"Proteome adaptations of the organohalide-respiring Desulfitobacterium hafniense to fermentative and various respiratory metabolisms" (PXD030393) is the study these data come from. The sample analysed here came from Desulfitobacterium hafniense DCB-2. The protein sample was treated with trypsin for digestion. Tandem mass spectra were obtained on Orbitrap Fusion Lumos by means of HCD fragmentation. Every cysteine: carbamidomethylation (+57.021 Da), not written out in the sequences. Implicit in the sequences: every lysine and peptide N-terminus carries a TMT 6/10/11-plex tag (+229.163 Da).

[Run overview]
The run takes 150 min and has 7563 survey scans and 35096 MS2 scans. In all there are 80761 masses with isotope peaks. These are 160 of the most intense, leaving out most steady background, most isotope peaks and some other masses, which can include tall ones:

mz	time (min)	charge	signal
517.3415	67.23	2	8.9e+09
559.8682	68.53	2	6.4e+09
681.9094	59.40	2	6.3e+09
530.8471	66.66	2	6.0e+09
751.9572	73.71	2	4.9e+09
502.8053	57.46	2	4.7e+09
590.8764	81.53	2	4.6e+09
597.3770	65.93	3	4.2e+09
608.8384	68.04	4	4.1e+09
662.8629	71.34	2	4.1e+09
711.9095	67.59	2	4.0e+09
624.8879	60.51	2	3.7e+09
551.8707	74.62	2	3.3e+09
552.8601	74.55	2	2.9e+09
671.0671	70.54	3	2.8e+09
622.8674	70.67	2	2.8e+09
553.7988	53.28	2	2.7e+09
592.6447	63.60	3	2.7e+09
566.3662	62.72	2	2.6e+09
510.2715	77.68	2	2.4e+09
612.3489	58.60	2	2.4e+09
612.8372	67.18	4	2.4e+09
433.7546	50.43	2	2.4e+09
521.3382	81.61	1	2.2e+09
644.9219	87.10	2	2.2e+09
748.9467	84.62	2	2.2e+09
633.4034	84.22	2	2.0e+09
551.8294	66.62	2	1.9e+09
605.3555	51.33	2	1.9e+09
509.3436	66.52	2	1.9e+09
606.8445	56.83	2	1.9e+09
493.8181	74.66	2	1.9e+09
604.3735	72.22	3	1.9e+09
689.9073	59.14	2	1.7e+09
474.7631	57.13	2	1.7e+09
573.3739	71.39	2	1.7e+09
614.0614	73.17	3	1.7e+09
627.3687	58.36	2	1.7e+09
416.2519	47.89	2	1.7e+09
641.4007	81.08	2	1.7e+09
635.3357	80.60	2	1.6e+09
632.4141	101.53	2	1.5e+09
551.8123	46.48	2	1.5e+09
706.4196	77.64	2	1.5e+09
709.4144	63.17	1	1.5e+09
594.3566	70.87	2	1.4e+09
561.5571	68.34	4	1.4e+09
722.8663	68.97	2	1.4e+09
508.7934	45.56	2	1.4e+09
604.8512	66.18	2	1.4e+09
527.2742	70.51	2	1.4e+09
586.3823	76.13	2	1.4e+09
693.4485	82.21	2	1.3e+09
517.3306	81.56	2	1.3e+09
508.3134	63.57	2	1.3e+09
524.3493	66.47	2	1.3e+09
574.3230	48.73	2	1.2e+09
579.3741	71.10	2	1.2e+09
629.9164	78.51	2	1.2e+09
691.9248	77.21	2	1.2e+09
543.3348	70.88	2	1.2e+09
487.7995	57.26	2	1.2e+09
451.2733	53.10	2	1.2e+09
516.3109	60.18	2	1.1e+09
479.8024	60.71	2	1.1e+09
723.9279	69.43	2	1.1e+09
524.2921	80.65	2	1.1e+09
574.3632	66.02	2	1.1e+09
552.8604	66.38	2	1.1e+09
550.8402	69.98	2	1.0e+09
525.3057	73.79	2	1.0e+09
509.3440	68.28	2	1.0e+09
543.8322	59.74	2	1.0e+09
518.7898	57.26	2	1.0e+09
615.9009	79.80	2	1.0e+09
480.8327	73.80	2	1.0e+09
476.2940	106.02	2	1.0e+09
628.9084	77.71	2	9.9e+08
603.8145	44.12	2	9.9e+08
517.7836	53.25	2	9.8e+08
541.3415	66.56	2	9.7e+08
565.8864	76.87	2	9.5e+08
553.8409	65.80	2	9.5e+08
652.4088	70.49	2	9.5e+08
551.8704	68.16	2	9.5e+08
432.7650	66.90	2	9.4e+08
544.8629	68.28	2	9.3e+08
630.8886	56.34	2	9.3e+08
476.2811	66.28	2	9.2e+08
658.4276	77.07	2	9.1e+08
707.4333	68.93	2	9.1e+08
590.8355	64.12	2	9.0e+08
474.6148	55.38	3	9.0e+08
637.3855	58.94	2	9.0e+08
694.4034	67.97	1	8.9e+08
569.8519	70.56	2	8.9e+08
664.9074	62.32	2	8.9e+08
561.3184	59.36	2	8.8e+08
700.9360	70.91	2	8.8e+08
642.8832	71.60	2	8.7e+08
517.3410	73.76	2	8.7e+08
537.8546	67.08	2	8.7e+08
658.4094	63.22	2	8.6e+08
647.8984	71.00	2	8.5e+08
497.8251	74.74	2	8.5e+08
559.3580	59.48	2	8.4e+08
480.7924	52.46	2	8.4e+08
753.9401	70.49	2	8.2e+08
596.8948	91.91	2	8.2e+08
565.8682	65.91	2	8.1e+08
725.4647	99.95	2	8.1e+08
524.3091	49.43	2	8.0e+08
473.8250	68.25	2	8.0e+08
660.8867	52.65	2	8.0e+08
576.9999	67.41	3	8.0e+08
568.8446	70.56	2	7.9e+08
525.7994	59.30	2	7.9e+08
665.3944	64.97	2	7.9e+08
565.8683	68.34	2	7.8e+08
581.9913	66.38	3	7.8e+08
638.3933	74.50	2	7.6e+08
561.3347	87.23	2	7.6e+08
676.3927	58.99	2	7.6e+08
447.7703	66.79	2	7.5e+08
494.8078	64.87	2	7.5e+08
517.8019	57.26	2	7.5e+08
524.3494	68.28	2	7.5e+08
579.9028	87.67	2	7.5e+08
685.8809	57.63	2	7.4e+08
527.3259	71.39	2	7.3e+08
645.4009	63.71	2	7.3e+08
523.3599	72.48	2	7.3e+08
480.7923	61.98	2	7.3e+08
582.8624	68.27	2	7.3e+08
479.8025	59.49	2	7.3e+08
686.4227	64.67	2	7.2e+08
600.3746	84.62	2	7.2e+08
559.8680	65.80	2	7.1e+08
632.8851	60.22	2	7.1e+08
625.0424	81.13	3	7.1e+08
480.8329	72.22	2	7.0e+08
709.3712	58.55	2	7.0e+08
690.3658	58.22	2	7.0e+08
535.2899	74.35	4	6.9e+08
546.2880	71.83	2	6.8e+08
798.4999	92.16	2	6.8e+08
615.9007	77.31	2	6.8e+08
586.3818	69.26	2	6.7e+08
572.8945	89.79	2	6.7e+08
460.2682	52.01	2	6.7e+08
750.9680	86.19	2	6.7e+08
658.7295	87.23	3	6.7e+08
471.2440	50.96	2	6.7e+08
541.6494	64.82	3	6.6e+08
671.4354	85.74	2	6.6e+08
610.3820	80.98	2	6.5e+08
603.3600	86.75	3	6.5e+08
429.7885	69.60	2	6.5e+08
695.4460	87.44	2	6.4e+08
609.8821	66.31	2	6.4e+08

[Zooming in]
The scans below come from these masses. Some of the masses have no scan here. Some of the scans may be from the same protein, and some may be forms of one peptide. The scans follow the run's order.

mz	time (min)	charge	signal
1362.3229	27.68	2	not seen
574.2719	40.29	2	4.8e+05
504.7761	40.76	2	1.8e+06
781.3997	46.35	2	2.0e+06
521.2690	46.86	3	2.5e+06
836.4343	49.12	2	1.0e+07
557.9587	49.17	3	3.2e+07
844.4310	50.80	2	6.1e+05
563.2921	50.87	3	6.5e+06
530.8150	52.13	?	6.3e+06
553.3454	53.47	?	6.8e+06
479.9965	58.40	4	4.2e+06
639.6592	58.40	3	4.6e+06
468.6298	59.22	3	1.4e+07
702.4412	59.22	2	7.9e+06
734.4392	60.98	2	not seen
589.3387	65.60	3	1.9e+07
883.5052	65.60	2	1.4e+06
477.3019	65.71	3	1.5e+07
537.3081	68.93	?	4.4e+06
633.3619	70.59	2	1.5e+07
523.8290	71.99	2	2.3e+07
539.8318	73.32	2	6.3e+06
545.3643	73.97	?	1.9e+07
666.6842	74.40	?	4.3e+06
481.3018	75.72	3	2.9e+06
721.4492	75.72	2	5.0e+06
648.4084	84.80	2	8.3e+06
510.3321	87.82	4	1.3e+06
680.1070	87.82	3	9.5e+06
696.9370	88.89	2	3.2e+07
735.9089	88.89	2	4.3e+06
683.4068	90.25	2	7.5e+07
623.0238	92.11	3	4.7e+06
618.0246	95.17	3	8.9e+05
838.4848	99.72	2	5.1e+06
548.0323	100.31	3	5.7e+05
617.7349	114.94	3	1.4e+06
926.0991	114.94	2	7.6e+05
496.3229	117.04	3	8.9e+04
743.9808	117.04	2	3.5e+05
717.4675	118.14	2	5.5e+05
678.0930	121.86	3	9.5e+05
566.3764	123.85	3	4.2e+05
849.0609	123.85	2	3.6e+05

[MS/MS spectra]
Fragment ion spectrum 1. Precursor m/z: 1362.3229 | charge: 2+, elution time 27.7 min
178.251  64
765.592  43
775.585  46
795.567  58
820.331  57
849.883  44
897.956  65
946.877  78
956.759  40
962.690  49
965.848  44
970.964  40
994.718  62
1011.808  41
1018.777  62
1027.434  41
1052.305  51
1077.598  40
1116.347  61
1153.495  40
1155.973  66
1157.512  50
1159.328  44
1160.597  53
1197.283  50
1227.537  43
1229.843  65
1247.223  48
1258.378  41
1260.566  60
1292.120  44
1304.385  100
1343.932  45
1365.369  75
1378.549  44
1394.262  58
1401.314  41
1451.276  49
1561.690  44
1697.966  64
Putative peptide: no confident match

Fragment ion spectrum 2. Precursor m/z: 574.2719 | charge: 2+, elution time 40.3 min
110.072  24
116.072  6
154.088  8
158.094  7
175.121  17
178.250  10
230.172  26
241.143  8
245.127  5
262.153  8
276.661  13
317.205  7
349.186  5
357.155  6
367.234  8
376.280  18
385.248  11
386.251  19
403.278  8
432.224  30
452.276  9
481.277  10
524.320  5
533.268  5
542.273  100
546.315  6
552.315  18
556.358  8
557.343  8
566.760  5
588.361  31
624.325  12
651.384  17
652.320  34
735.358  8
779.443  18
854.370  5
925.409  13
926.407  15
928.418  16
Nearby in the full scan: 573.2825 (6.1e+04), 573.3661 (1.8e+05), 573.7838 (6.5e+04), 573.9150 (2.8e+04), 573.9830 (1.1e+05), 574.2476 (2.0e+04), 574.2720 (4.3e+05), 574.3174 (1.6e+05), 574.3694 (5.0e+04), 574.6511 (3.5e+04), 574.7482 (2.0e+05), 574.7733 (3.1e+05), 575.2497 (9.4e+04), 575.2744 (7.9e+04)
Putative peptide: SYGDM[Oxidation]SSR
Confidence: firm
Not ruled out: none found
Ion assignments: 542.273: precursor-CH4SO^2 | 652.320: b4 | 432.224: y4-CH4SO | 230.172: tag ion | 175.121: y1 | 624.325: a4 | 452.276: a2 | 262.153: y2 | 735.358: b5-CH4SO | 317.205: b1 | 158.094: y1-NH3 | 349.186: y3 | 245.127: y2-NH3

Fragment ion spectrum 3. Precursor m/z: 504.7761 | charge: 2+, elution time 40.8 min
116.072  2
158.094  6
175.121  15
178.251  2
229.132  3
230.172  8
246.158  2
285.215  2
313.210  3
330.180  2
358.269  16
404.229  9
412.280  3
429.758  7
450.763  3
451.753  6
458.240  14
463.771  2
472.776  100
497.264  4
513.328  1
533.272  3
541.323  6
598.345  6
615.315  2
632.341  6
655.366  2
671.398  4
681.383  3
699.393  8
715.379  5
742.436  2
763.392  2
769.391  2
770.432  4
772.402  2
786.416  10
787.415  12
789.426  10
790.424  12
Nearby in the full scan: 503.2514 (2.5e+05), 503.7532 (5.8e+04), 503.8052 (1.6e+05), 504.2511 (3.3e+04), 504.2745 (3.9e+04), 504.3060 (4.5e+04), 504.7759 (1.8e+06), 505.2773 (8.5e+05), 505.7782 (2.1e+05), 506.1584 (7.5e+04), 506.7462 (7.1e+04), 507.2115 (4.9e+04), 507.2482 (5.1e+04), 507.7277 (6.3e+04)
Putative peptide: M[Oxidation]VEGTAR
Confidence: firm
Not ruled out: none found
Ion assignments: 472.776: precursor-CH4SO^2 | 175.121: y1 | 404.229: y4 | 699.393: b5-CH4SO | 230.172: tag ion | 541.323: b3-CH4SO | 632.341: y6 | 158.094: y1-NH3 | 598.345: b4-CH4SO | 770.432: b6-CH4SO | 229.132: y2-NH3 | 412.280: b2-CH4SO | 533.272: y5 | 615.315: y6-NH3 | 246.158: y2 | 763.392: b5 | 330.180: y3-NH3

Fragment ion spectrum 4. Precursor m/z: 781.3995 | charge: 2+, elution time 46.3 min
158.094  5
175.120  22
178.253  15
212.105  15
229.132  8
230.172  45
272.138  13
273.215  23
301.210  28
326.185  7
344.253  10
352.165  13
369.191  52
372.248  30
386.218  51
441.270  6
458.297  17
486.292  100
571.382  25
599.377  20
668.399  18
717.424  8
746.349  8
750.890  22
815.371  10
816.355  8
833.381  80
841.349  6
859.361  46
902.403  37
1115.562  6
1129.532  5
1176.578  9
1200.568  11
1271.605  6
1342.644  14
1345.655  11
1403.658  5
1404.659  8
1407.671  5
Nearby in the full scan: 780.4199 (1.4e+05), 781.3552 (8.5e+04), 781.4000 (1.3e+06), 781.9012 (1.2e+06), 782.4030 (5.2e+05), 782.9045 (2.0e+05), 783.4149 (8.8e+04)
Putative peptide: unidentified

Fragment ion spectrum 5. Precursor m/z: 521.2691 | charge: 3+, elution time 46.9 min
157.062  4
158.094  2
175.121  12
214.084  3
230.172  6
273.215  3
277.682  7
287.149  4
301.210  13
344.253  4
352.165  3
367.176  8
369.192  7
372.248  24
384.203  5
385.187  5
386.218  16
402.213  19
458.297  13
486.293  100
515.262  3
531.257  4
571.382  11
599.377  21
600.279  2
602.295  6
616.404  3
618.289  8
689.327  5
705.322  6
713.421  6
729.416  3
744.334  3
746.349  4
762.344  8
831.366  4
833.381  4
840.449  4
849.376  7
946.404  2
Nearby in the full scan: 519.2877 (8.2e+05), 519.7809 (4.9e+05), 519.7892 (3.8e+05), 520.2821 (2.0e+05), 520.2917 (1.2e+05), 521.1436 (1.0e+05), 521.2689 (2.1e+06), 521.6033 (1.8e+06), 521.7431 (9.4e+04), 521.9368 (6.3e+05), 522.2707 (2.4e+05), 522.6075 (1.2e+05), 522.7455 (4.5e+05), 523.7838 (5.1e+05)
Putative peptide: AANINSGSSEP[Oxidation]NR
Confidence: fair
Not ruled out: none found
Ion assignments: 486.293: b3 | 372.248: b2 | 599.377: b4 | 402.213: y3 | 458.297: a3 | 301.210: b1 | 175.121: y1 | 571.382: a4 | 618.289: y5 | 762.344: y7 | 849.376: y8 | 705.322: y6 | 230.172: tag ion | 713.421: b5 | 384.203: y3-H2O | 385.187: y3-NH3 | 840.449: b7-NH3 | 344.253: a2 | 531.257: y4 | 831.366: y8-H2O | 273.215: a1 | 515.262: precursor-H2O^3 | 744.334: y7-H2O | 946.404: y9-NH3 | 600.279: y5-H2O | 158.094: y1-NH3

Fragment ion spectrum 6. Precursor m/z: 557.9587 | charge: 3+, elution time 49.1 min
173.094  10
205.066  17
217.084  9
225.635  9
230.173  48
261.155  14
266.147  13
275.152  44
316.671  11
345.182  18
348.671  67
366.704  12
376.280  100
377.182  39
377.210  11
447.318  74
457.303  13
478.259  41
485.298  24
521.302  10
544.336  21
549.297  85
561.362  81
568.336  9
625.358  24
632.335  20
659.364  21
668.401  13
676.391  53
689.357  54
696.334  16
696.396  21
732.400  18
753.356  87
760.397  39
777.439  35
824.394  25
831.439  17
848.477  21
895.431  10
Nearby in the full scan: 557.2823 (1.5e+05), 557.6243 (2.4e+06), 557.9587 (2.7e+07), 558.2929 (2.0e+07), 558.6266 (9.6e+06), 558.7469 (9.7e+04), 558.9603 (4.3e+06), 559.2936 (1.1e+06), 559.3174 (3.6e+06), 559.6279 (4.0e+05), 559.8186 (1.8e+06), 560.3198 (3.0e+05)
Putative peptide: M[Oxidation]TAM[Oxidation]GAATDNAK
Confidence: firm
Not ruled out: none found
Ion assignments: 376.280: y1 | 753.356: b5 | 549.297: b3 | 561.362: y3 | 447.318: y2 | 689.357: b5-CH4SO | 676.391: y4 | 230.173: tag ion | 478.259: b2 | 760.397: b6-CH4SO | 777.439: y5 | 824.394: b6 | 485.298: b3-CH4SO | 659.364: y4-NH3 | 544.336: y3-NH3 | 848.477: y6 | 632.335: b4-CH4SO | 205.066: int M[Oxidation]G | 696.334: b4 | 377.210: b1 | 521.302: a3 | 173.094: int TA | 895.431: b7 | 217.084: int TD

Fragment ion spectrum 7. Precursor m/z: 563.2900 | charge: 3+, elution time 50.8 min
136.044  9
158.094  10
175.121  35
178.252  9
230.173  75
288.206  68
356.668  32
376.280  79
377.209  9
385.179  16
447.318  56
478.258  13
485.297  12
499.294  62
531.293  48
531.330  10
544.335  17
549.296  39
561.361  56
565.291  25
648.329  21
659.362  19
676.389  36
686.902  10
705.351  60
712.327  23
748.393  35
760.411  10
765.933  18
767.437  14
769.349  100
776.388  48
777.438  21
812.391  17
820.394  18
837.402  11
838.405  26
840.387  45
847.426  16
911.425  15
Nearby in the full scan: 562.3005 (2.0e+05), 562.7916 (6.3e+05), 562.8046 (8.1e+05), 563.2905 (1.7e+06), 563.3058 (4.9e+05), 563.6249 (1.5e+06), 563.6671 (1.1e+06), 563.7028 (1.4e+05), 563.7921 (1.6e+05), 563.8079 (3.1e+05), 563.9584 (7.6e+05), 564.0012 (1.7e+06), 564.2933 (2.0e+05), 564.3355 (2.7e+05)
Relative to scan 6, the neutral mass is about 15.99 Da heavier. The peaks in common include scan 6's y1, y2, y3, y4 and y5. Moved by the same mass: that scan's b3 to 565.291, b4 to 712.327, b5 to 769.349, b6 to 840.387, b7 to 911.425.
Putative peptide: M[Dioxidation]TAM[Oxidation]GAATDNAK
Confidence: good
Not ruled out: none found
Ion assignments: 769.349: b5 | 376.280: y1 | 230.173: tag ion | 705.351: b5-CH4SO | 447.318: y2 | 561.361: y3 | 776.388: b6-CH4SO | 840.387: b6 | 676.389: y4 | 565.291: b3 | 712.327: b4 | 648.329: y11^2 | 777.438: y5 | 659.362: y4-NH3 | 544.335: y3-NH3 | 812.391: a6 | 847.426: b7-CH4SO | 911.425: b7 | 760.411: y5-NH3

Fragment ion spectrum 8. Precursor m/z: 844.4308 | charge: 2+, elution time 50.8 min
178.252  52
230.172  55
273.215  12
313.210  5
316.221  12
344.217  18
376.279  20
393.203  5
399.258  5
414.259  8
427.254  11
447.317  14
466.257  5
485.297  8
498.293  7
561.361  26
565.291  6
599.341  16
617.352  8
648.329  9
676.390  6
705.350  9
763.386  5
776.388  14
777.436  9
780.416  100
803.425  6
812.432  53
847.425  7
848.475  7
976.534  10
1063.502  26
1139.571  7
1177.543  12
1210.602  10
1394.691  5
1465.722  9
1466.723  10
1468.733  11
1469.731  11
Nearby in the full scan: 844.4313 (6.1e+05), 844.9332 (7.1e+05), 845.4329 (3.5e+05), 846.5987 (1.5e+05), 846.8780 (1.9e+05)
The same neutral mass as scan 7, at another charge and at about the same time. The peaks in common include that scan's b3, y1, y2, y3, y4, y5 and y11^2.
Putative peptide: M[Dioxidation]TAM[Oxidation]GAATDNAK
Confidence: good
Not ruled out: none found
Ion assignments: 230.172: tag ion | 812.432: precursor-CH4SO^2 | 1063.502: b9-CH4SO | 561.361: y3 | 376.279: y1 | 447.317: y2 | 776.388: b6-CH4SO | 1177.543: b10-CH4SO | 976.534: y8 | 777.436: y5 | 648.329: y11^2 | 705.350: b5-CH4SO | 847.425: b7-CH4SO | 848.475: y6 | 565.291: b3 | 676.390: y4 | 466.257: a2 | 393.203: b1

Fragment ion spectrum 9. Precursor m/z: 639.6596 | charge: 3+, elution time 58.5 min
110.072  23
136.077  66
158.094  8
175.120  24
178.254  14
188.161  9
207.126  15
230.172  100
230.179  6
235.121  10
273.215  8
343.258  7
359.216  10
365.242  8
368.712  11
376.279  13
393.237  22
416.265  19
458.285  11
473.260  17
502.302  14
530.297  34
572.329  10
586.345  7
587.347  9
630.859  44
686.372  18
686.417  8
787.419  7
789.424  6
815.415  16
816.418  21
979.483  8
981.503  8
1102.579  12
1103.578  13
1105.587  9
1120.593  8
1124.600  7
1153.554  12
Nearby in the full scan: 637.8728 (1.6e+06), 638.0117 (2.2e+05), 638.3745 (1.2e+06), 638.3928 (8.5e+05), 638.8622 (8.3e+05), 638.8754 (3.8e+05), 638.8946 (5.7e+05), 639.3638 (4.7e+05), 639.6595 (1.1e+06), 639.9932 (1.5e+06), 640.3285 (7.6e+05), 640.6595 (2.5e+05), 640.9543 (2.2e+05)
Putative peptide: YHPHGDSSIYDAAVR
Confidence: good
Not ruled out: none found
Ion assignments: 230.172: tag ion | 136.077: imm(Y) | 530.297: b2 | 175.120: y1 | 110.072: imm(H) | 393.237: b1 | 416.265: y4 | 502.302: a2 | 1153.554: y11 | 981.503: y9 | 158.094: y1-NH3 | 365.242: a1

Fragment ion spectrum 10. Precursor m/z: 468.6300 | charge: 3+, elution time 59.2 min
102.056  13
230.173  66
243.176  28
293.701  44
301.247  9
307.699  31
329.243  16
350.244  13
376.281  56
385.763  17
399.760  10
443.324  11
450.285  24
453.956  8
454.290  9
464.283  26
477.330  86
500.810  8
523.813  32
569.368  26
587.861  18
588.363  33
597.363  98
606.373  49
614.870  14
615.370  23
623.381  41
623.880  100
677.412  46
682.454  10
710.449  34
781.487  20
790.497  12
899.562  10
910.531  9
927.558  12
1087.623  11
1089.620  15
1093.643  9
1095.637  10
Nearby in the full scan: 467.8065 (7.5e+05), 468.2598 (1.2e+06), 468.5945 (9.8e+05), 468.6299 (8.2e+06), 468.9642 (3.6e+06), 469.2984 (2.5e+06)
Putative peptide: VREIAETK
Confidence: firm
Not ruled out: none found
Ion assignments: 597.363: b3-NH3 | 477.330: y2 | 230.173: tag ion | 376.281: y1 | 606.373: y3 | 677.412: y4 | 710.449: b4-NH3 | 588.363: y3-H2O | 307.699: b3^2 | 243.176: b2^2 | 464.283: b6^2 | 781.487: b5-NH3 | 329.243: b1 | 102.056: imm(E) | 927.558: b6 | 790.497: y5 | 399.760: b5^2 | 899.562: a6 | 910.531: b6-NH3 | 301.247: a1

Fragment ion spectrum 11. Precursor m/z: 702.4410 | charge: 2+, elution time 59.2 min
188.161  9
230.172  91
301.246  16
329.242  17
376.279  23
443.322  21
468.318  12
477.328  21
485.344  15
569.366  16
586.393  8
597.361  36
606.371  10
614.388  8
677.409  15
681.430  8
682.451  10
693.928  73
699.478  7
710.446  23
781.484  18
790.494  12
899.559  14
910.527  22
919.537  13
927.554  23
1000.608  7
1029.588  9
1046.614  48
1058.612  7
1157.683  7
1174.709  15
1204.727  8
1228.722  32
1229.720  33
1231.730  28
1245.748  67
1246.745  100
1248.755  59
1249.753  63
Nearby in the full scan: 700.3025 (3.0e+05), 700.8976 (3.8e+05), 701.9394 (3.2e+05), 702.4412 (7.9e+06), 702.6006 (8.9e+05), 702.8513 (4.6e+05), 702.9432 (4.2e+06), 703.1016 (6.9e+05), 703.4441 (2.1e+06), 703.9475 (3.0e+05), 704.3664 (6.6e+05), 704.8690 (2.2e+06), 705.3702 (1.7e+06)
The same neutral mass as scan 10, at another charge and at about the same time. The peaks in common include that scan's b1, b6, y1, y2, y3, y4 and y5.
Putative peptide: VREIAETK
Confidence: firm
Not ruled out: none found
Ion assignments: 230.172: tag ion | 693.928: precursor-NH3^2 | 597.361: b3-NH3 | 376.279: y1 | 710.446: b4-NH3 | 927.554: b6 | 910.527: b6-NH3 | 477.328: y2 | 781.484: b5-NH3 | 329.242: b1 | 301.246: a1 | 485.344: b2 | 677.409: y4 | 899.559: a6 | 919.537: y6 | 790.494: y5 | 468.318: b2-NH3 | 606.371: y3 | 614.388: b3 | 586.393: a3 | 1058.612: y7-NH3

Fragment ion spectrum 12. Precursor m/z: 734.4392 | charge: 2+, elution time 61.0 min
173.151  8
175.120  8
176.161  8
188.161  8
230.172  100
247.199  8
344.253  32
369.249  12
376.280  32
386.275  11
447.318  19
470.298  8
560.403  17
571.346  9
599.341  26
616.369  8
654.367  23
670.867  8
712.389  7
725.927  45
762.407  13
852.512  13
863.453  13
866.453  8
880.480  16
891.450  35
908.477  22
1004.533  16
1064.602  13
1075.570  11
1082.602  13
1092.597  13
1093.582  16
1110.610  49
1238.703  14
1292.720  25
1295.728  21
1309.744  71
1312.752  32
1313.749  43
Putative peptide: RTEYELAK
Confidence: firm
Not ruled out: none found
Ion assignments: 230.172: tag ion | 725.927: precursor-NH3^2 | 891.450: b5-NH3 | 376.280: y1 | 599.341: b3-NH3 | 908.477: b5 | 447.318: y2 | 560.403: y3 | 1004.533: b6-NH3 | 880.480: a5 | 1082.602: y7 | 1064.602: y7-H2O | 852.512: y5 | 1092.597: b7 | 762.407: b4-NH3 | 386.275: b1 | 1075.570: b7-NH3 | 616.369: b3 | 470.298: b2-NH3

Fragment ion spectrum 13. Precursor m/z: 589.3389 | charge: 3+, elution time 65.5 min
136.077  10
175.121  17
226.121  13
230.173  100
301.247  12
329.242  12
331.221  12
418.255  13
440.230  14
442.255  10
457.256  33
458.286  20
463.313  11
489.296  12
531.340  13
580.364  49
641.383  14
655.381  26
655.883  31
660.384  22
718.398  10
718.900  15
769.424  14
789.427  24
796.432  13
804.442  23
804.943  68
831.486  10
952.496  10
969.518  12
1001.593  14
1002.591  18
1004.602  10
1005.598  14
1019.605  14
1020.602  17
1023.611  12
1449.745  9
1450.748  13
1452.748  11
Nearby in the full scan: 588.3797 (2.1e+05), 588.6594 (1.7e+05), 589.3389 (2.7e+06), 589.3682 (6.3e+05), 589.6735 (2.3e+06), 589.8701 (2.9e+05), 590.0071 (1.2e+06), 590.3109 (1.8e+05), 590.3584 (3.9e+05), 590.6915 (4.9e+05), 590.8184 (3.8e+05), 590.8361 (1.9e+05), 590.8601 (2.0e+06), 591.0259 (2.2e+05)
Putative peptide: TSLEEYKPQGR
Confidence: firm
Not ruled out: none found
Ion assignments: 230.173: tag ion | 457.256: y4 | 655.883: b7^2 M+1 | 655.381: b7^2 | 789.427: b5 | 660.384: b4 | 175.121: y1 | 718.900: y10^2 M+1 | 440.230: y4-NH3 | 418.255: b2 | 531.340: b3 | 489.296: y6^2 | 331.221: b1 | 952.496: b6 | 718.398: y10^2 | 136.077: imm(Y)

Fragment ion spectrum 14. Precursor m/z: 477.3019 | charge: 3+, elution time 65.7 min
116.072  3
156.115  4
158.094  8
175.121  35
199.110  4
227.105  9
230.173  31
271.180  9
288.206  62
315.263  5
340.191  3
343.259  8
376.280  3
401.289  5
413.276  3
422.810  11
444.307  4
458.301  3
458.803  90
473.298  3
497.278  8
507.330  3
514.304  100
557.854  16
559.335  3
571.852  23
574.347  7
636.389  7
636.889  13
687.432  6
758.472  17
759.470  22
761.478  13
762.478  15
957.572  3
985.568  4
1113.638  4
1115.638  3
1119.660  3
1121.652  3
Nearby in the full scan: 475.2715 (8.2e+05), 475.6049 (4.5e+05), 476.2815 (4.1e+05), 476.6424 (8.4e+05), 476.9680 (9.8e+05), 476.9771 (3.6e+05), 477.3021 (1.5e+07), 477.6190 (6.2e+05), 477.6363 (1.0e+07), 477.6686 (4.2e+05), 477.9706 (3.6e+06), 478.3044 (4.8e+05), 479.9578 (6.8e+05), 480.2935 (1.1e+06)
Putative peptide: LTKDPELR
Confidence: firm
Not ruled out: none found
Ion assignments: 514.304: y4 | 458.803: b4^2 | 288.206: y2 | 175.121: y1 | 230.173: tag ion | 571.852: b6^2 | 271.180: y2-NH3 | 227.105: int PE | 497.278: y4-NH3 | 343.259: b1 | 158.094: y1-NH3 | 574.347: int TKD | 401.289: b3^2 | 315.263: a1 | 444.307: b2 | 199.110: int PE-CO | 340.191: int PEL | 507.330: b5^2 | 473.298: int KD

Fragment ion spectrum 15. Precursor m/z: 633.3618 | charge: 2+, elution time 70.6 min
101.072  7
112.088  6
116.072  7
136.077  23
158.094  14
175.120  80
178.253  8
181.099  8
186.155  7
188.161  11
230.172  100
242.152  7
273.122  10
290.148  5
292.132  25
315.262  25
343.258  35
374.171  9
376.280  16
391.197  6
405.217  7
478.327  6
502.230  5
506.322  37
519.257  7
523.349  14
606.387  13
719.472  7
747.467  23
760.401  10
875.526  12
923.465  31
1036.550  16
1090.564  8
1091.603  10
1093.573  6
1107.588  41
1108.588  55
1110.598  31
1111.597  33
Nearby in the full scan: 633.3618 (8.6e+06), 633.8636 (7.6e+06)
Putative peptide: LYQIQTDR
Confidence: firm
Not ruled out: none found
Ion assignments: 230.172: tag ion | 175.120: y1 | 506.322: b2 | 343.258: b1 | 923.465: y7 | 292.132: int YQ | 315.262: a1 | 136.077: imm(Y) | 747.467: b4 | 158.094: y1-NH3 | 606.387: a3 | 875.526: b5 | 273.122: y2-NH3 | 760.401: y6 | 1091.603: b7 | 374.171: y3-NH3 | 719.472: a4 | 405.217: int YQI | 519.257: y4 | 101.072: imm(Q) | 242.152: int QI | 478.327: a2 | 112.088: imm(R-NH3) | 391.197: y3 | 290.148: y2 | 502.230: y4-NH3

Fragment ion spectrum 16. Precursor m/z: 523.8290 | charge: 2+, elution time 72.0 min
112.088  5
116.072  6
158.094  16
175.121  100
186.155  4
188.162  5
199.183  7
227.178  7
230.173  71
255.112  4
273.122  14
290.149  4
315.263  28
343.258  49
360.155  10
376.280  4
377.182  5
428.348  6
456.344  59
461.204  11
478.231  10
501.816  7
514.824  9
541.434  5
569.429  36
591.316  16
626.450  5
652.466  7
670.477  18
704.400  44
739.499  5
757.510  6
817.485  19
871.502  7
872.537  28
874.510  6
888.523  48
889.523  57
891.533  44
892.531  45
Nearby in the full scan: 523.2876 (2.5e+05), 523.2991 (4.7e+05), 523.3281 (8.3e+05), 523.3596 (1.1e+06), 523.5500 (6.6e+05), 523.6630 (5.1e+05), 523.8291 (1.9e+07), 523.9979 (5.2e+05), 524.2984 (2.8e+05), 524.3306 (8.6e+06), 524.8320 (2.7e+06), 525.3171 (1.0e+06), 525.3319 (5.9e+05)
Putative peptide: IIITSDR
Confidence: firm
Not ruled out: none found
Ion assignments: 175.121: y1 | 230.173: tag ion | 456.344: b2 | 343.258: b1 | 704.400: y6 | 569.429: b3 | 315.263: a1 | 872.537: b6 | 670.477: b4 | 591.316: y5 | 158.094: y1-NH3 | 273.122: y2-NH3 | 461.204: y4-NH3 | 360.155: y3-NH3 | 478.231: y4 | 514.824: precursor-H2O^2 | 652.466: b4-H2O | 199.183: int II-CO | 227.178: int II | 428.348: a2 | 757.510: b5 | 739.499: b5-H2O | 377.182: y3 | 112.088: imm(R-NH3) | 541.434: a3 | 290.149: y2

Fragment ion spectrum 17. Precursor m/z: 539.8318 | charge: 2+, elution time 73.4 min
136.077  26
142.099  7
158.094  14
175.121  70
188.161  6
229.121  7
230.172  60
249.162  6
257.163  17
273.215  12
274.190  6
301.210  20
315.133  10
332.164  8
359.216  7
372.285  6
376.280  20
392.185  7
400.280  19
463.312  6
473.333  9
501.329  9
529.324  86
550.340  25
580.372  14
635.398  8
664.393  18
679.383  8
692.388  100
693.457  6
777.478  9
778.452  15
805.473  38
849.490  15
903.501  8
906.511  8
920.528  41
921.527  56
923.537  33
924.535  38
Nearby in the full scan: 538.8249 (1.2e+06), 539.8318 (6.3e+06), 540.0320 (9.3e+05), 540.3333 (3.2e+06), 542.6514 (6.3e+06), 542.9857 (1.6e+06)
Putative peptide: AVEYIVR
Confidence: firm
Not ruled out: none found
Ion assignments: 692.388: b4 | 529.324: b3 | 175.121: y1 | 230.172: tag ion | 805.473: b5 | 136.077: imm(Y) | 550.340: y4 | 301.210: b1 | 400.280: b2 | 664.393: a4 | 257.163: y2-NH3 | 778.452: y6 | 158.094: y1-NH3 | 273.215: a1 | 777.478: a5 | 501.329: a3 | 679.383: y5 | 392.185: int VEY | 229.121: int VE | 274.190: y2 | 372.285: a2

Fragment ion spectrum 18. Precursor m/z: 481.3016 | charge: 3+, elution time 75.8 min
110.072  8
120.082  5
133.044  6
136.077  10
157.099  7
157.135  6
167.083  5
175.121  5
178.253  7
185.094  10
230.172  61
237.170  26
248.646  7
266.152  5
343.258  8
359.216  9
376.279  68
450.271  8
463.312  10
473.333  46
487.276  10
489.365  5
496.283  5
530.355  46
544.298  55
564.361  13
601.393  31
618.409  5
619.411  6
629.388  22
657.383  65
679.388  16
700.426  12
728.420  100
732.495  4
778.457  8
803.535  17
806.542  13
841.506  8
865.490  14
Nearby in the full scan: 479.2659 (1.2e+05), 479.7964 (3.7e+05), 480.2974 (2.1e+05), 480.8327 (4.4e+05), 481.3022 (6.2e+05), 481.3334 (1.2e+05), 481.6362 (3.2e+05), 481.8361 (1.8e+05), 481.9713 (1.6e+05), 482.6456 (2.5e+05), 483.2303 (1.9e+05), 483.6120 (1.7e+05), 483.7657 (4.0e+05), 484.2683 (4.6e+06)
Putative peptide: EQGLAIAGPK
Confidence: firm
Not ruled out: none found
Ion assignments: 728.420: b5 | 376.279: y1 | 657.383: b4 | 230.172: tag ion | 544.298: b3 | 530.355: y3 | 473.333: y2 | 601.393: y4 | 237.170: y2^2 | 629.388: a4 | 700.426: a5 | 487.276: b2 | 359.216: b1 | 841.506: b6

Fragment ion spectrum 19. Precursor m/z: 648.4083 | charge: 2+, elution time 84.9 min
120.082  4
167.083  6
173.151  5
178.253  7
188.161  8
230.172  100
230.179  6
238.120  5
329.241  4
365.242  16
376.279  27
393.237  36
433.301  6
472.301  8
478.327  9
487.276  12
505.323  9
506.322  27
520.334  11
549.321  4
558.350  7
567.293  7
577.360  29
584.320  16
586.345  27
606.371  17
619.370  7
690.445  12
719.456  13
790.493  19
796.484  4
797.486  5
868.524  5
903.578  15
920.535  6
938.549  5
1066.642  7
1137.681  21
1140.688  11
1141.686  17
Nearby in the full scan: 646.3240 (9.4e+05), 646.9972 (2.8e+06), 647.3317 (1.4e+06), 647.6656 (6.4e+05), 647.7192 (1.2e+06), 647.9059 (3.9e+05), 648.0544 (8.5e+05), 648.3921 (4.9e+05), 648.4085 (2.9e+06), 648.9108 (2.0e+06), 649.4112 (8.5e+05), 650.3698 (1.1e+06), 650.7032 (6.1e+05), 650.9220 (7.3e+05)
Putative peptide: YLALTEK
Confidence: firm
Not ruled out: none found
Ion assignments: 230.172: tag ion | 393.237: b1 | 577.360: b3 | 376.279: y1 | 506.322: b2 | 790.493: y5 | 606.371: y3 | 365.242: a1 | 903.578: y6 | 719.456: y4 | 690.445: b4 | 478.327: a2 | 505.323: y2 | 920.535: b6

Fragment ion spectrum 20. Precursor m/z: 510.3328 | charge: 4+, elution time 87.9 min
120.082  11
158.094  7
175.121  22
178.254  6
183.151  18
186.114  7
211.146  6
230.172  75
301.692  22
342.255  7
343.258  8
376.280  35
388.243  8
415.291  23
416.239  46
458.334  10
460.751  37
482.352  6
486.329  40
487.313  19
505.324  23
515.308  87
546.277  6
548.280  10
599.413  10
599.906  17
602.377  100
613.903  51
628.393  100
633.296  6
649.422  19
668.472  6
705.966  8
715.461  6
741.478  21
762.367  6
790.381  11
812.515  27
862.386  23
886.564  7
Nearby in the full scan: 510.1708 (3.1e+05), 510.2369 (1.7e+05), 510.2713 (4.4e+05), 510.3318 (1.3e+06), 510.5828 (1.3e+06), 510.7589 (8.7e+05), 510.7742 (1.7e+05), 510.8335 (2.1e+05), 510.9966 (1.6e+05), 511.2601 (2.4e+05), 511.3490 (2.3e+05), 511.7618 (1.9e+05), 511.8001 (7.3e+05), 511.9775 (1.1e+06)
Putative peptide: GEVLLAGKPLPEK
Confidence: firm
Not ruled out: none found
Ion assignments: 602.377: y3 | 628.393: b4 | 515.308: b3 | 230.172: tag ion | 613.903: b8^2 | 416.239: b2 | 486.329: int AGK | 376.280: y1 | 812.515: b6 | 415.291: int GK | 505.324: y2 | 301.692: y3^2 | 741.478: b5 | 487.313: a3 | 649.422: y8^2 | 183.151: int PL-CO | 599.413: int LAGK | 705.966: y9^2 | 388.243: a2 | 211.146: int PL | 715.461: y4

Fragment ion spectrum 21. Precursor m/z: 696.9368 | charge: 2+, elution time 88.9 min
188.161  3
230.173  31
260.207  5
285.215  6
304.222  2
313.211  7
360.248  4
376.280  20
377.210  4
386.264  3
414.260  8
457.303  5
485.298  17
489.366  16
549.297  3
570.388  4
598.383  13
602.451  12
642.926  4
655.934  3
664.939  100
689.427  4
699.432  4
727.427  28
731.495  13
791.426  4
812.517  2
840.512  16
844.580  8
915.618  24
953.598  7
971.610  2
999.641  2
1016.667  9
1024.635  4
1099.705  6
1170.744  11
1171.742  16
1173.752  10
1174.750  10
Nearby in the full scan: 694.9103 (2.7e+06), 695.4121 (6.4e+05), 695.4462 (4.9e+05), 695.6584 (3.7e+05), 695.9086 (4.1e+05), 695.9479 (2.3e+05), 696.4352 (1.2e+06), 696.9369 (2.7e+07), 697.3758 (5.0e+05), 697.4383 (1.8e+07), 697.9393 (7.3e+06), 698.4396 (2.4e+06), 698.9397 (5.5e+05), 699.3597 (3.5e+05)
Putative peptide: M[Oxidation]TAIEILK
Confidence: firm
Not ruled out: none found
Ion assignments: 664.939: precursor-CH4SO^2 | 230.173: tag ion | 727.427: b5-CH4SO | 915.618: y6 | 376.280: y1 | 485.298: b3-CH4SO | 489.366: y2 | 840.512: b6-CH4SO | 731.495: y4 | 598.383: b4-CH4SO | 602.451: y3 | 1016.667: y7 | 844.580: y5 | 414.260: b2-CH4SO | 953.598: b7-CH4SO | 791.426: b5 | 377.210: b1 | 549.297: b3 | 999.641: y7-NH3

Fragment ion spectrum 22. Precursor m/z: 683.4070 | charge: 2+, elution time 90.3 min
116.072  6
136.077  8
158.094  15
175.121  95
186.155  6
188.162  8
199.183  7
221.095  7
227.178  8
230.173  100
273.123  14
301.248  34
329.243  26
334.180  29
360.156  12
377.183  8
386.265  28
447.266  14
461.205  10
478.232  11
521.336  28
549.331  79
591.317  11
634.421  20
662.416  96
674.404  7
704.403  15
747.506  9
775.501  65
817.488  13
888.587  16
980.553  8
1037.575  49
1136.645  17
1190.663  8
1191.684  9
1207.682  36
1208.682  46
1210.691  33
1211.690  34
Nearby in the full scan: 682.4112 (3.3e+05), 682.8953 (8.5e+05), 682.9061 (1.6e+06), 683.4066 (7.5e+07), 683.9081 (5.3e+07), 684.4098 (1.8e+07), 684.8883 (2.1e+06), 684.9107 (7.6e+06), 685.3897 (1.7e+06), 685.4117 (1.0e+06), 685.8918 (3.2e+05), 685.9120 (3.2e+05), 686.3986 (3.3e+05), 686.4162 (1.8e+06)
Relative to scan 16, this peptide measures about 319.16 Da heavier. Shared peaks include that scan's y1, y3, y4, y5 and y6. Shifted by that mass: scan 16's b1 to 662.416 (b4 here), b2 to 775.501 (b5 here), b3 to 888.587 (b6 here).
Putative peptide: VGYIIITSDR
Confidence: firm
Not ruled out: none found
Ion assignments: 230.173: tag ion | 662.416: b4 | 175.121: y1 | 549.331: b3 | 775.501: b5 | 1037.575: y9 | 301.248: a1 | 334.180: int GYI | 521.336: a3 | 386.265: b2 | 329.243: b1 | 634.421: a4 | 888.587: b6 | 158.094: y1-NH3 | 704.403: y6 | 447.266: int GYII | 273.123: y2-NH3 | 817.488: y7 | 360.156: y3-NH3 | 478.232: y4 | 591.317: y5 | 461.205: y4-NH3 | 747.506: a5 | 136.077: imm(Y) | 980.553: y8 | 377.183: y3 | 227.178: int II | 674.404: precursor-H2O^2 | 199.183: int II-CO | 221.095: int GY

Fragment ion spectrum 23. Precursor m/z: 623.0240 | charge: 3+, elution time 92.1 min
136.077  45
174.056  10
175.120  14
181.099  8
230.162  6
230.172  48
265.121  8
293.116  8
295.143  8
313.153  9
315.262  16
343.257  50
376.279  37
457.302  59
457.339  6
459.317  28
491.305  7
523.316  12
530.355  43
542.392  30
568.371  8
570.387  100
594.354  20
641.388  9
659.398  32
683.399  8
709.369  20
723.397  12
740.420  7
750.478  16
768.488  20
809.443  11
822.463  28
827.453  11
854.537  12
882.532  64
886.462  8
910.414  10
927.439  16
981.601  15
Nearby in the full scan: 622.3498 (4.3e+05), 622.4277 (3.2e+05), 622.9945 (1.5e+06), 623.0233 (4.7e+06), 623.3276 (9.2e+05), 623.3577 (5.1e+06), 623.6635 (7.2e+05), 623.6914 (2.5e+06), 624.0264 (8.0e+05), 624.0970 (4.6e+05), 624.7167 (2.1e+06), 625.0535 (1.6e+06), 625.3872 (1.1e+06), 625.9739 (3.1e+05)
Putative peptide: INLPTNVYEAM[Oxidation]K
Confidence: firm
Not ruled out: none found
Ion assignments: 570.387: b3 | 882.532: b6 | 457.302: b2 | 343.257: b1 | 230.172: tag ion | 136.077: imm(Y) | 530.355: y3-CH4SO | 376.279: y1 | 659.398: y4-CH4SO | 542.392: a3 | 822.463: y5-CH4SO | 459.317: y2-CH4SO | 594.354: y3 | 768.488: b5 | 315.262: a1 | 750.478: b5-H2O | 981.601: b7 | 723.397: y4 | 523.316: y2 | 854.537: a6 | 313.153: int PTN | 295.143: int PTN-H2O | 886.462: y5 | 265.121: int YE-CO | 293.116: int YE

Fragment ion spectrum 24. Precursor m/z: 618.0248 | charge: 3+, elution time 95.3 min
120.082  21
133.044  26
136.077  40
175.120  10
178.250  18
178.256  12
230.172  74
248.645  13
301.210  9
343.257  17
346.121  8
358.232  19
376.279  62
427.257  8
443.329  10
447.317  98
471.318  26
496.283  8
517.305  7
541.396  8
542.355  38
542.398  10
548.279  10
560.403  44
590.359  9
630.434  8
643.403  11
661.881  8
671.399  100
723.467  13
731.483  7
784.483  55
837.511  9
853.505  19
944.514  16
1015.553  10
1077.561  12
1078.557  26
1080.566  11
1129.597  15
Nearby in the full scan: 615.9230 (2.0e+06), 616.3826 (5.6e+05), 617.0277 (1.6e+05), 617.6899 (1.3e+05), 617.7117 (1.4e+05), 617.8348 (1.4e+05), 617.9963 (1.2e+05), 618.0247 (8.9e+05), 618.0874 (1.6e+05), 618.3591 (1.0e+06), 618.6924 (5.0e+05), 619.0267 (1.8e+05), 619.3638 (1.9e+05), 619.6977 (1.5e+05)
Putative peptide: QLAELCANYLAK
Confidence: firm
Not ruled out: none found
Ion assignments: 671.399: b4 | 447.317: y2 | 230.172: tag ion | 376.279: y1 | 784.483: b5 | 560.403: y3 | 136.077: imm(Y) | 542.355: b3 | 133.044: imm(C(cam)) | 471.318: b2 | 358.232: b1 | 944.514: b6 | 1129.597: b8 | 723.467: y4 | 643.403: a4 | 1015.553: b7 | 837.511: y5 | 346.121: int CAN | 427.257: int LAEL

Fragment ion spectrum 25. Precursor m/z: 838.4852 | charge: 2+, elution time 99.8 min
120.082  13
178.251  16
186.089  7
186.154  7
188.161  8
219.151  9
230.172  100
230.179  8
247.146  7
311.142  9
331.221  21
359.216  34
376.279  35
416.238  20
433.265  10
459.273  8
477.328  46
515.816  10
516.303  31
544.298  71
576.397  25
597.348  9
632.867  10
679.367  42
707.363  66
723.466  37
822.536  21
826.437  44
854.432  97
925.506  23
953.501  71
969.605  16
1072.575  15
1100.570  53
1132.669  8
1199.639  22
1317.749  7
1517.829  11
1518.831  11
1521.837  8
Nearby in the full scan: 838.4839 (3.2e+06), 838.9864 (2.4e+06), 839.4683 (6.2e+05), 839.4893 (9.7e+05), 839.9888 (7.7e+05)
Putative peptide: EGQYFVFVTK
Confidence: firm
Not ruled out: none found
Ion assignments: 230.172: tag ion | 854.432: b5 | 544.298: b3 | 953.501: b6 | 707.363: b4 | 1100.570: b7 | 477.328: y2 | 826.437: a5 | 679.367: a4 | 723.466: y4 | 376.279: y1 | 359.216: b1 | 516.303: a3 | 576.397: y3 | 925.506: a6 | 1199.639: b8 | 331.221: a1 | 822.536: y5 | 416.238: b2 | 969.605: y6 | 1072.575: a7 | 120.082: imm(F) | 311.142: int YF | 219.151: int FV-CO | 1132.669: y7 | 247.146: int FV | 1317.749: y9 | 186.089: int GQ

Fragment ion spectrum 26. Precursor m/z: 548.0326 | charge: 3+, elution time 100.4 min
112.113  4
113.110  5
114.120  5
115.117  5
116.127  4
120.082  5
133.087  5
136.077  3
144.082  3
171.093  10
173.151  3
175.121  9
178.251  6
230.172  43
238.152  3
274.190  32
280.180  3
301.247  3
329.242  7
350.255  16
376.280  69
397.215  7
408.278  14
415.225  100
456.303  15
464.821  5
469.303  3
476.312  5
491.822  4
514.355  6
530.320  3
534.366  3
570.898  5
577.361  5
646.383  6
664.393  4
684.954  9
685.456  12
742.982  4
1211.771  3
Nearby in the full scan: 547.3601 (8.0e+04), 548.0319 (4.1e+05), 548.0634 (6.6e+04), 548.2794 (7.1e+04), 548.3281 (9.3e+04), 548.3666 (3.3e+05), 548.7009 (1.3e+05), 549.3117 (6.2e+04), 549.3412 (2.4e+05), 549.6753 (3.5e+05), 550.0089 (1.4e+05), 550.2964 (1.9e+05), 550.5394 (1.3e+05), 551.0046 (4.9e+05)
Putative peptide: IKDIVLLDVR
Confidence: firm
Not ruled out: none found
Ion assignments: 230.172: tag ion | 274.190: y2 | 456.303: b4-NH3^2 | 408.278: b3^2 | 685.456: int KDIV | 175.121: y1 | 684.954: b8^2 | 514.355: b5^2 | 464.821: b4^2 | 570.898: b6^2

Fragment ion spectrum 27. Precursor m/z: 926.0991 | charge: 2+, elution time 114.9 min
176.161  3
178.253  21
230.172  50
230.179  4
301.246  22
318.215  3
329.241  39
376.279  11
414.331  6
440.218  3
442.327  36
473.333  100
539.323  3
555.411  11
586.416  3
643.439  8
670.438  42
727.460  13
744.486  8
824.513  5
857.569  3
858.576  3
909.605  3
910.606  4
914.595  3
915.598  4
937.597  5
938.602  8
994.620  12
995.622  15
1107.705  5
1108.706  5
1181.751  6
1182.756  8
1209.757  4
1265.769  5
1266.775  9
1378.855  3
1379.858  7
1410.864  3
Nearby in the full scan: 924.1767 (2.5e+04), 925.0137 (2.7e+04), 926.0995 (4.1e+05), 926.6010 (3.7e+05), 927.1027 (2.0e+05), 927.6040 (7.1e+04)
Putative peptide: VIIDGPLGITGIPK
Confidence: firm
Not ruled out: none found
Ion assignments: 473.333: y2 | 230.172: tag ion | 670.438: b4 | 329.241: b1 | 442.327: b2 | 301.246: a1 | 727.460: b5 | 994.620: b8 | 376.279: y1 | 555.411: b3 | 643.439: y4 | 1182.756: y10 M+1 | 744.486: y5 | 414.331: a2 | 1181.751: y10 | 1265.769: b11 | 1108.706: b9 M+1 | 1107.705: b9 | 937.597: b7 | 824.513: b6 | 909.605: a7 | 586.416: y3 | 914.595: y7 | 539.323: int PLGITG | 858.576: y6 M+1 | 1378.855: b12 | 857.569: y6

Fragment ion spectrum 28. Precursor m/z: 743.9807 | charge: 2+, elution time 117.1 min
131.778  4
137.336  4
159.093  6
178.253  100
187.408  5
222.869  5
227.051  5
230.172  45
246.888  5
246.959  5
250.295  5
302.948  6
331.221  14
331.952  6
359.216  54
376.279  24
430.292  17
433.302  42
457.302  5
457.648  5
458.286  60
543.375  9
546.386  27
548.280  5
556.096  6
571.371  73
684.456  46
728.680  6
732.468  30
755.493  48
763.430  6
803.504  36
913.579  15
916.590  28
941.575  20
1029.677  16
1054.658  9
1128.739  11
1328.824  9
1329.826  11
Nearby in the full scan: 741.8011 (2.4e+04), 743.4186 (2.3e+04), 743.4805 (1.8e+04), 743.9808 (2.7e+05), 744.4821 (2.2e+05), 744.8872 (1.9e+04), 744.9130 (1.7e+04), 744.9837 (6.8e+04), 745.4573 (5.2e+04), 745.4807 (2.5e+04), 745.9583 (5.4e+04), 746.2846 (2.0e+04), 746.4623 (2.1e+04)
Putative peptide: EVILAWIGK
Confidence: firm
Not ruled out: none found
Ion assignments: 571.371: b3 | 458.286: b2 | 359.216: b1 | 755.493: b5 | 684.456: b4 | 230.172: tag ion | 433.302: y2 | 803.504: y5 | 732.468: y4 | 916.590: y6 | 546.386: y3 | 376.279: y1 | 941.575: b6 | 430.292: a2 | 1029.677: y7 | 913.579: a6 | 331.221: a1 | 1128.739: y8 | 1054.658: b7 | 543.375: a3 | 159.093: imm(W)

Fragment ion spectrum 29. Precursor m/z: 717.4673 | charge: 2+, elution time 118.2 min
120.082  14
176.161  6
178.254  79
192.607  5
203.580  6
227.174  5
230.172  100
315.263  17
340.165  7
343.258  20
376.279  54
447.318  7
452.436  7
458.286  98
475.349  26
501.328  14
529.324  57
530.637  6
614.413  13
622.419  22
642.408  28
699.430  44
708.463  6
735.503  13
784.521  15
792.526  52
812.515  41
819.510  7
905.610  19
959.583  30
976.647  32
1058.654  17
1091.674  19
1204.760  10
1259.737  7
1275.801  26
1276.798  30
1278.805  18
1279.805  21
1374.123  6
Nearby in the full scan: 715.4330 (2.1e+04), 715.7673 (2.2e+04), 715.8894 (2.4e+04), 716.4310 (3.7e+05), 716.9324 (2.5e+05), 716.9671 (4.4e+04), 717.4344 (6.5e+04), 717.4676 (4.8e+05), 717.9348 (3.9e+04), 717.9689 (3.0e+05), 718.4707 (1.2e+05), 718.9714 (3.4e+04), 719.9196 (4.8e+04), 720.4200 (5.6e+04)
Putative peptide: LDAIGLFVK
Confidence: firm
Not ruled out: none found
Ion assignments: 230.172: tag ion | 458.286: b2 | 529.324: b3 | 376.279: y1 | 792.526: y5 | 699.430: b5 | 812.515: b6 | 976.647: y7 | 959.583: b7 | 642.408: b4 | 475.349: y2 | 622.419: y3 | 343.258: b1 | 905.610: y6 | 1091.674: y8 | 315.263: a1 | 1058.654: b8 | 784.521: a6 | 501.328: a3 | 120.082: imm(F) | 614.413: a4 | 735.503: y4 | 708.463: precursor-H2O^2

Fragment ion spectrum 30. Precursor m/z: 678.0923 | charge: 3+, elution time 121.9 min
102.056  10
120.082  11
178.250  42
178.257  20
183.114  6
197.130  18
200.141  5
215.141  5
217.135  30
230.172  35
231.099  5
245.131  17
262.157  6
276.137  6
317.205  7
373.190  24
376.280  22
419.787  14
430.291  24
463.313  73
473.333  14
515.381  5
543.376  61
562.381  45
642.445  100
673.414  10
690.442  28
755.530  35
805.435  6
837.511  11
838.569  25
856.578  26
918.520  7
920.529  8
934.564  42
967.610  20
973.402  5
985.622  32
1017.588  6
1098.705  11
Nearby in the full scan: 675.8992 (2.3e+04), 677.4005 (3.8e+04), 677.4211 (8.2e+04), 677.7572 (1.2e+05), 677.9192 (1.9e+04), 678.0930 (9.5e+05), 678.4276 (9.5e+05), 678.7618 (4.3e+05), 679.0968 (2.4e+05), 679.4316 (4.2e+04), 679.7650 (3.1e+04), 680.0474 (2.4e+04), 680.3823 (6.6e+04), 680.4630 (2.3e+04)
Putative peptide: SLIVITEIPFQVSK
Confidence: firm
Not ruled out: none found
Ion assignments: 642.445: b4 | 463.313: y2 | 543.376: b3 | 562.381: y3 | 934.564: y6 | 755.530: b5 | 230.172: tag ion | 985.622: b7 | 217.135: int PF-CO | 690.442: y4 | 856.578: b6 | 838.569: b6-H2O | 430.291: b2 | 373.190: int PFQ | 376.280: y1 | 967.610: b7-H2O | 197.130: int IT-H2O | 245.131: int PF | 837.511: y5 | 1098.705: b8 | 120.082: imm(F) | 673.414: y4-NH3 | 102.056: imm(E) | 317.205: b1 | 276.137: int FQ | 231.099: int TE | 215.141: int IT | 515.381: a3

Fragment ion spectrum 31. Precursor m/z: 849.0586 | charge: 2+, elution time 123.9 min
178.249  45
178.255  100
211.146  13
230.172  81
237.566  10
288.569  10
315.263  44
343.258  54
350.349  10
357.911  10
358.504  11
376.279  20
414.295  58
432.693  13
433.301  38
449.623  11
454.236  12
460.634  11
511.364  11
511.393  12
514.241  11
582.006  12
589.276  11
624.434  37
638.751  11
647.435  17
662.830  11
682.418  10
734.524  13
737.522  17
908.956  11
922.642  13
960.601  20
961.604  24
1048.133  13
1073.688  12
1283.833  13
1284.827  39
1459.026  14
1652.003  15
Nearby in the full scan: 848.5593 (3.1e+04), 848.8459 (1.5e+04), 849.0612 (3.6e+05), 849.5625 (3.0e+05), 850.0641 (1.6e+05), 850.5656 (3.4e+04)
Putative peptide: LAPLILAETLGK
Confidence: firm
Not ruled out: none found
Ion assignments: 230.172: tag ion | 414.295: b2 | 343.258: b1 | 315.263: a1 | 433.301: y2 | 624.434: b4 | 961.604: y7 M+1 | 960.601: y7 | 376.279: y1 | 737.522: b5 | 647.435: y4 | 1283.833: y10 | 1073.688: y8

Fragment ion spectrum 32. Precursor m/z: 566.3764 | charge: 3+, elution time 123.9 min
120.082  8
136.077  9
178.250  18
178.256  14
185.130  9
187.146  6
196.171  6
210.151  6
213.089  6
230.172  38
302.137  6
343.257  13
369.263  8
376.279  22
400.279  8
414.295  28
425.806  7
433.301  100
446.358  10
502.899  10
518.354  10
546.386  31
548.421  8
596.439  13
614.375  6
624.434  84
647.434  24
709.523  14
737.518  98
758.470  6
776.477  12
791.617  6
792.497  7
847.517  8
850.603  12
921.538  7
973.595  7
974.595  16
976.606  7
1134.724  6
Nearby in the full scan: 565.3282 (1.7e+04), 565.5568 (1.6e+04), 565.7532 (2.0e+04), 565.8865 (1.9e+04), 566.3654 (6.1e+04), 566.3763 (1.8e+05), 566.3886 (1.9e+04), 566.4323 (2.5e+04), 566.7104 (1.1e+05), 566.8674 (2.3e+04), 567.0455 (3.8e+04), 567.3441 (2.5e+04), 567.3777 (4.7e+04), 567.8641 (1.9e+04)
Same neutral mass as scan 31, in a different charge state and at about the same time. The peaks in common include scan 31's b1, b2, b4, b5, y1, y2 and y4.
Putative peptide: LAPLILAETLGK
Confidence: firm
Not ruled out: none found
Ion assignments: 433.301: y2 | 737.518: b5 | 624.434: b4 | 230.172: tag ion | 546.386: y3 | 414.295: b2 | 647.434: y4 | 376.279: y1 | 709.523: a5 | 596.439: a4 | 343.257: b1 | 850.603: b6 | 776.477: y5 | 185.130: int LA | 847.517: y6 | 758.470: y5-H2O | 302.137: int AET

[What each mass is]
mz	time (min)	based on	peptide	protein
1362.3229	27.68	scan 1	no label	-
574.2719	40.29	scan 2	SYGDM[Oxidation]SSR	Ferric uptake regulator, Fur family (B8FT71)
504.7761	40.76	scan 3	M[Oxidation]VEGTAR	rplK
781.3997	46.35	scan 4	no label	-
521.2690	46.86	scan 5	AANINSGSSEP[Oxidation]NR (uncertain)	rplK, if the peptide is right
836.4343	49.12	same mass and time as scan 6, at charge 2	M[Oxidation]TAM[Oxidation]GAATDNAK	atpG
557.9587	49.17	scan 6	M[Oxidation]TAM[Oxidation]GAATDNAK	atpG
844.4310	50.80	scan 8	M[Dioxidation]TAM[Oxidation]GAATDNAK	atpG
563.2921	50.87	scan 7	M[Dioxidation]TAM[Oxidation]GAATDNAK	atpG
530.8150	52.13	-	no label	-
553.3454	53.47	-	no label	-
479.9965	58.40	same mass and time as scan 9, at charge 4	YHPHGDSSIYDAAVR	DNA topoisomerase (ATP-hydrolyzing) (B8FW91)
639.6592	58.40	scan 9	YHPHGDSSIYDAAVR	DNA topoisomerase (ATP-hydrolyzing) (B8FW91)
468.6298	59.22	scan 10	VREIAETK	rplK
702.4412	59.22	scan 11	VREIAETK	rplK
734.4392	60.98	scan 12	RTEYELAK	DNA topoisomerase (ATP-hydrolyzing) (B8FW91)
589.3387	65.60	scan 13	TSLEEYKPQGR	DNA topoisomerase (ATP-hydrolyzing) (B8FW91)
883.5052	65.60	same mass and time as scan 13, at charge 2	TSLEEYKPQGR	DNA topoisomerase (ATP-hydrolyzing) (B8FW91)
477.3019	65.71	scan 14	LTKDPELR	Single-stranded DNA-binding protein (B8G0J3)
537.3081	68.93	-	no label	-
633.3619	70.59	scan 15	LYQIQTDR	Prokaryotic membrane lipoprotein lipid attachment site profile (B8FPG4)
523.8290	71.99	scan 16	IIITSDR	atpG
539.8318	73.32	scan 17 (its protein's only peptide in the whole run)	AVEYIVR	Stage 0 sporulation protein A homolog (B8G0T6) (rests on one peptide)
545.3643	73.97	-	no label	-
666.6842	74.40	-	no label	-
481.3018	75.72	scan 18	EQGLAIAGPK	tRNA 2-selenouridine synthase (B8G092)
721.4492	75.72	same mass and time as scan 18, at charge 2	EQGLAIAGPK	tRNA 2-selenouridine synthase (B8G092)
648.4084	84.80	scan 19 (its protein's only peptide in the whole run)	YLALTEK	Prevent-host-death family protein (B8FR54) (rests on one peptide)
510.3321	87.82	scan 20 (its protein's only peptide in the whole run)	GEVLLAGKPLPEK	ABC transporter related (B8G214) (rests on one peptide)
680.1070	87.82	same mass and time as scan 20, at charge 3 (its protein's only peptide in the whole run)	GEVLLAGKPLPEK	ABC transporter related (B8G214) (rests on one peptide)
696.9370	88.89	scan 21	M[Oxidation]TAIEILK	Ferric uptake regulator, Fur family (B8FT71)
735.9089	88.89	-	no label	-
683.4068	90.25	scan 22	VGYIIITSDR	atpG
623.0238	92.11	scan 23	INLPTNVYEAM[Oxidation]K	tRNA 2-selenouridine synthase (B8G092)
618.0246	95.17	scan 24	QLAELCANYLAK	Single-stranded DNA-binding protein (B8G0J3)
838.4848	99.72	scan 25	EGQYFVFVTK	DNA topoisomerase (ATP-hydrolyzing) (B8FW91)
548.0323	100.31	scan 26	IKDIVLLDVR	tRNA 2-selenouridine synthase (B8G092)
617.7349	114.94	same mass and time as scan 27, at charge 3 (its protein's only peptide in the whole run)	VIIDGPLGITGIPK	Inner-membrane translocator (B8G0I2) (rests on one peptide)
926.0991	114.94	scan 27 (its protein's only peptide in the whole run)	VIIDGPLGITGIPK	Inner-membrane translocator (B8G0I2) (rests on one peptide)
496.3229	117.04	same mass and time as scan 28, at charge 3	EVILAWIGK	Transcriptional regulator, TetR family (B8FW70)
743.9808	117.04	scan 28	EVILAWIGK	Transcriptional regulator, TetR family (B8FW70)
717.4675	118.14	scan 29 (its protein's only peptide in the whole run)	LDAIGLFVK	Glyoxalase/bleomycin resistance protein/dioxygenase (B8FUA7) (rests on one peptide)
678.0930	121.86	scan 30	SLIVITEIPFQVSK	DNA topoisomerase (ATP-hydrolyzing) (B8FW91)
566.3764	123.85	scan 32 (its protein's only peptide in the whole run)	LAPLILAETLGK	Molybdopterin oxidoreductase (B8FW62) (rests on one peptide)
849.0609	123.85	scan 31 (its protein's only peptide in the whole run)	LAPLILAETLGK	Molybdopterin oxidoreductase (B8FW62) (rests on one peptide)

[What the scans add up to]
- Scans 2 and 21: 2 peptides of Ferric uptake regulator, Fur family (Dhaf_4078, B8FT71). These scans cover residues 1-8 and 73-80 of its 144 residues.
- Scans 3, 10 and 11: 2 peptides of Large ribosomal subunit protein uL11 (rplK, B8G1V0). These scans cover residues 105-112 and 127-133 of its 142 residues. Scan 5 may belong here too.
- Scans 6, 7, 8, 16 and 22: 3 peptides of ATP synthase gamma chain (atpG, B8FZ35). These scans cover residues 76-85 and 237-248 of its 281 residues.
- Scans 9, 12, 13, 25 and 30: 5 peptides of DNA topoisomerase (ATP-hydrolyzing) (Dhaf_2677, B8FW91). These scans cover residues 77-91, 256-269, 365-372, 607-616 and 724-734 of its 808 residues.
- Scans 14 and 24: 2 peptides of Single-stranded DNA-binding protein (Dhaf_4935, B8G0J3). These scans cover residues 11-18 and 56-67 of its 137 residues.
- Scans 18, 23 and 26: 3 peptides of tRNA 2-selenouridine synthase (Dhaf_3130, B8G092). These scans cover residues 13-22, 63-72 and 222-233 of its 358 residues.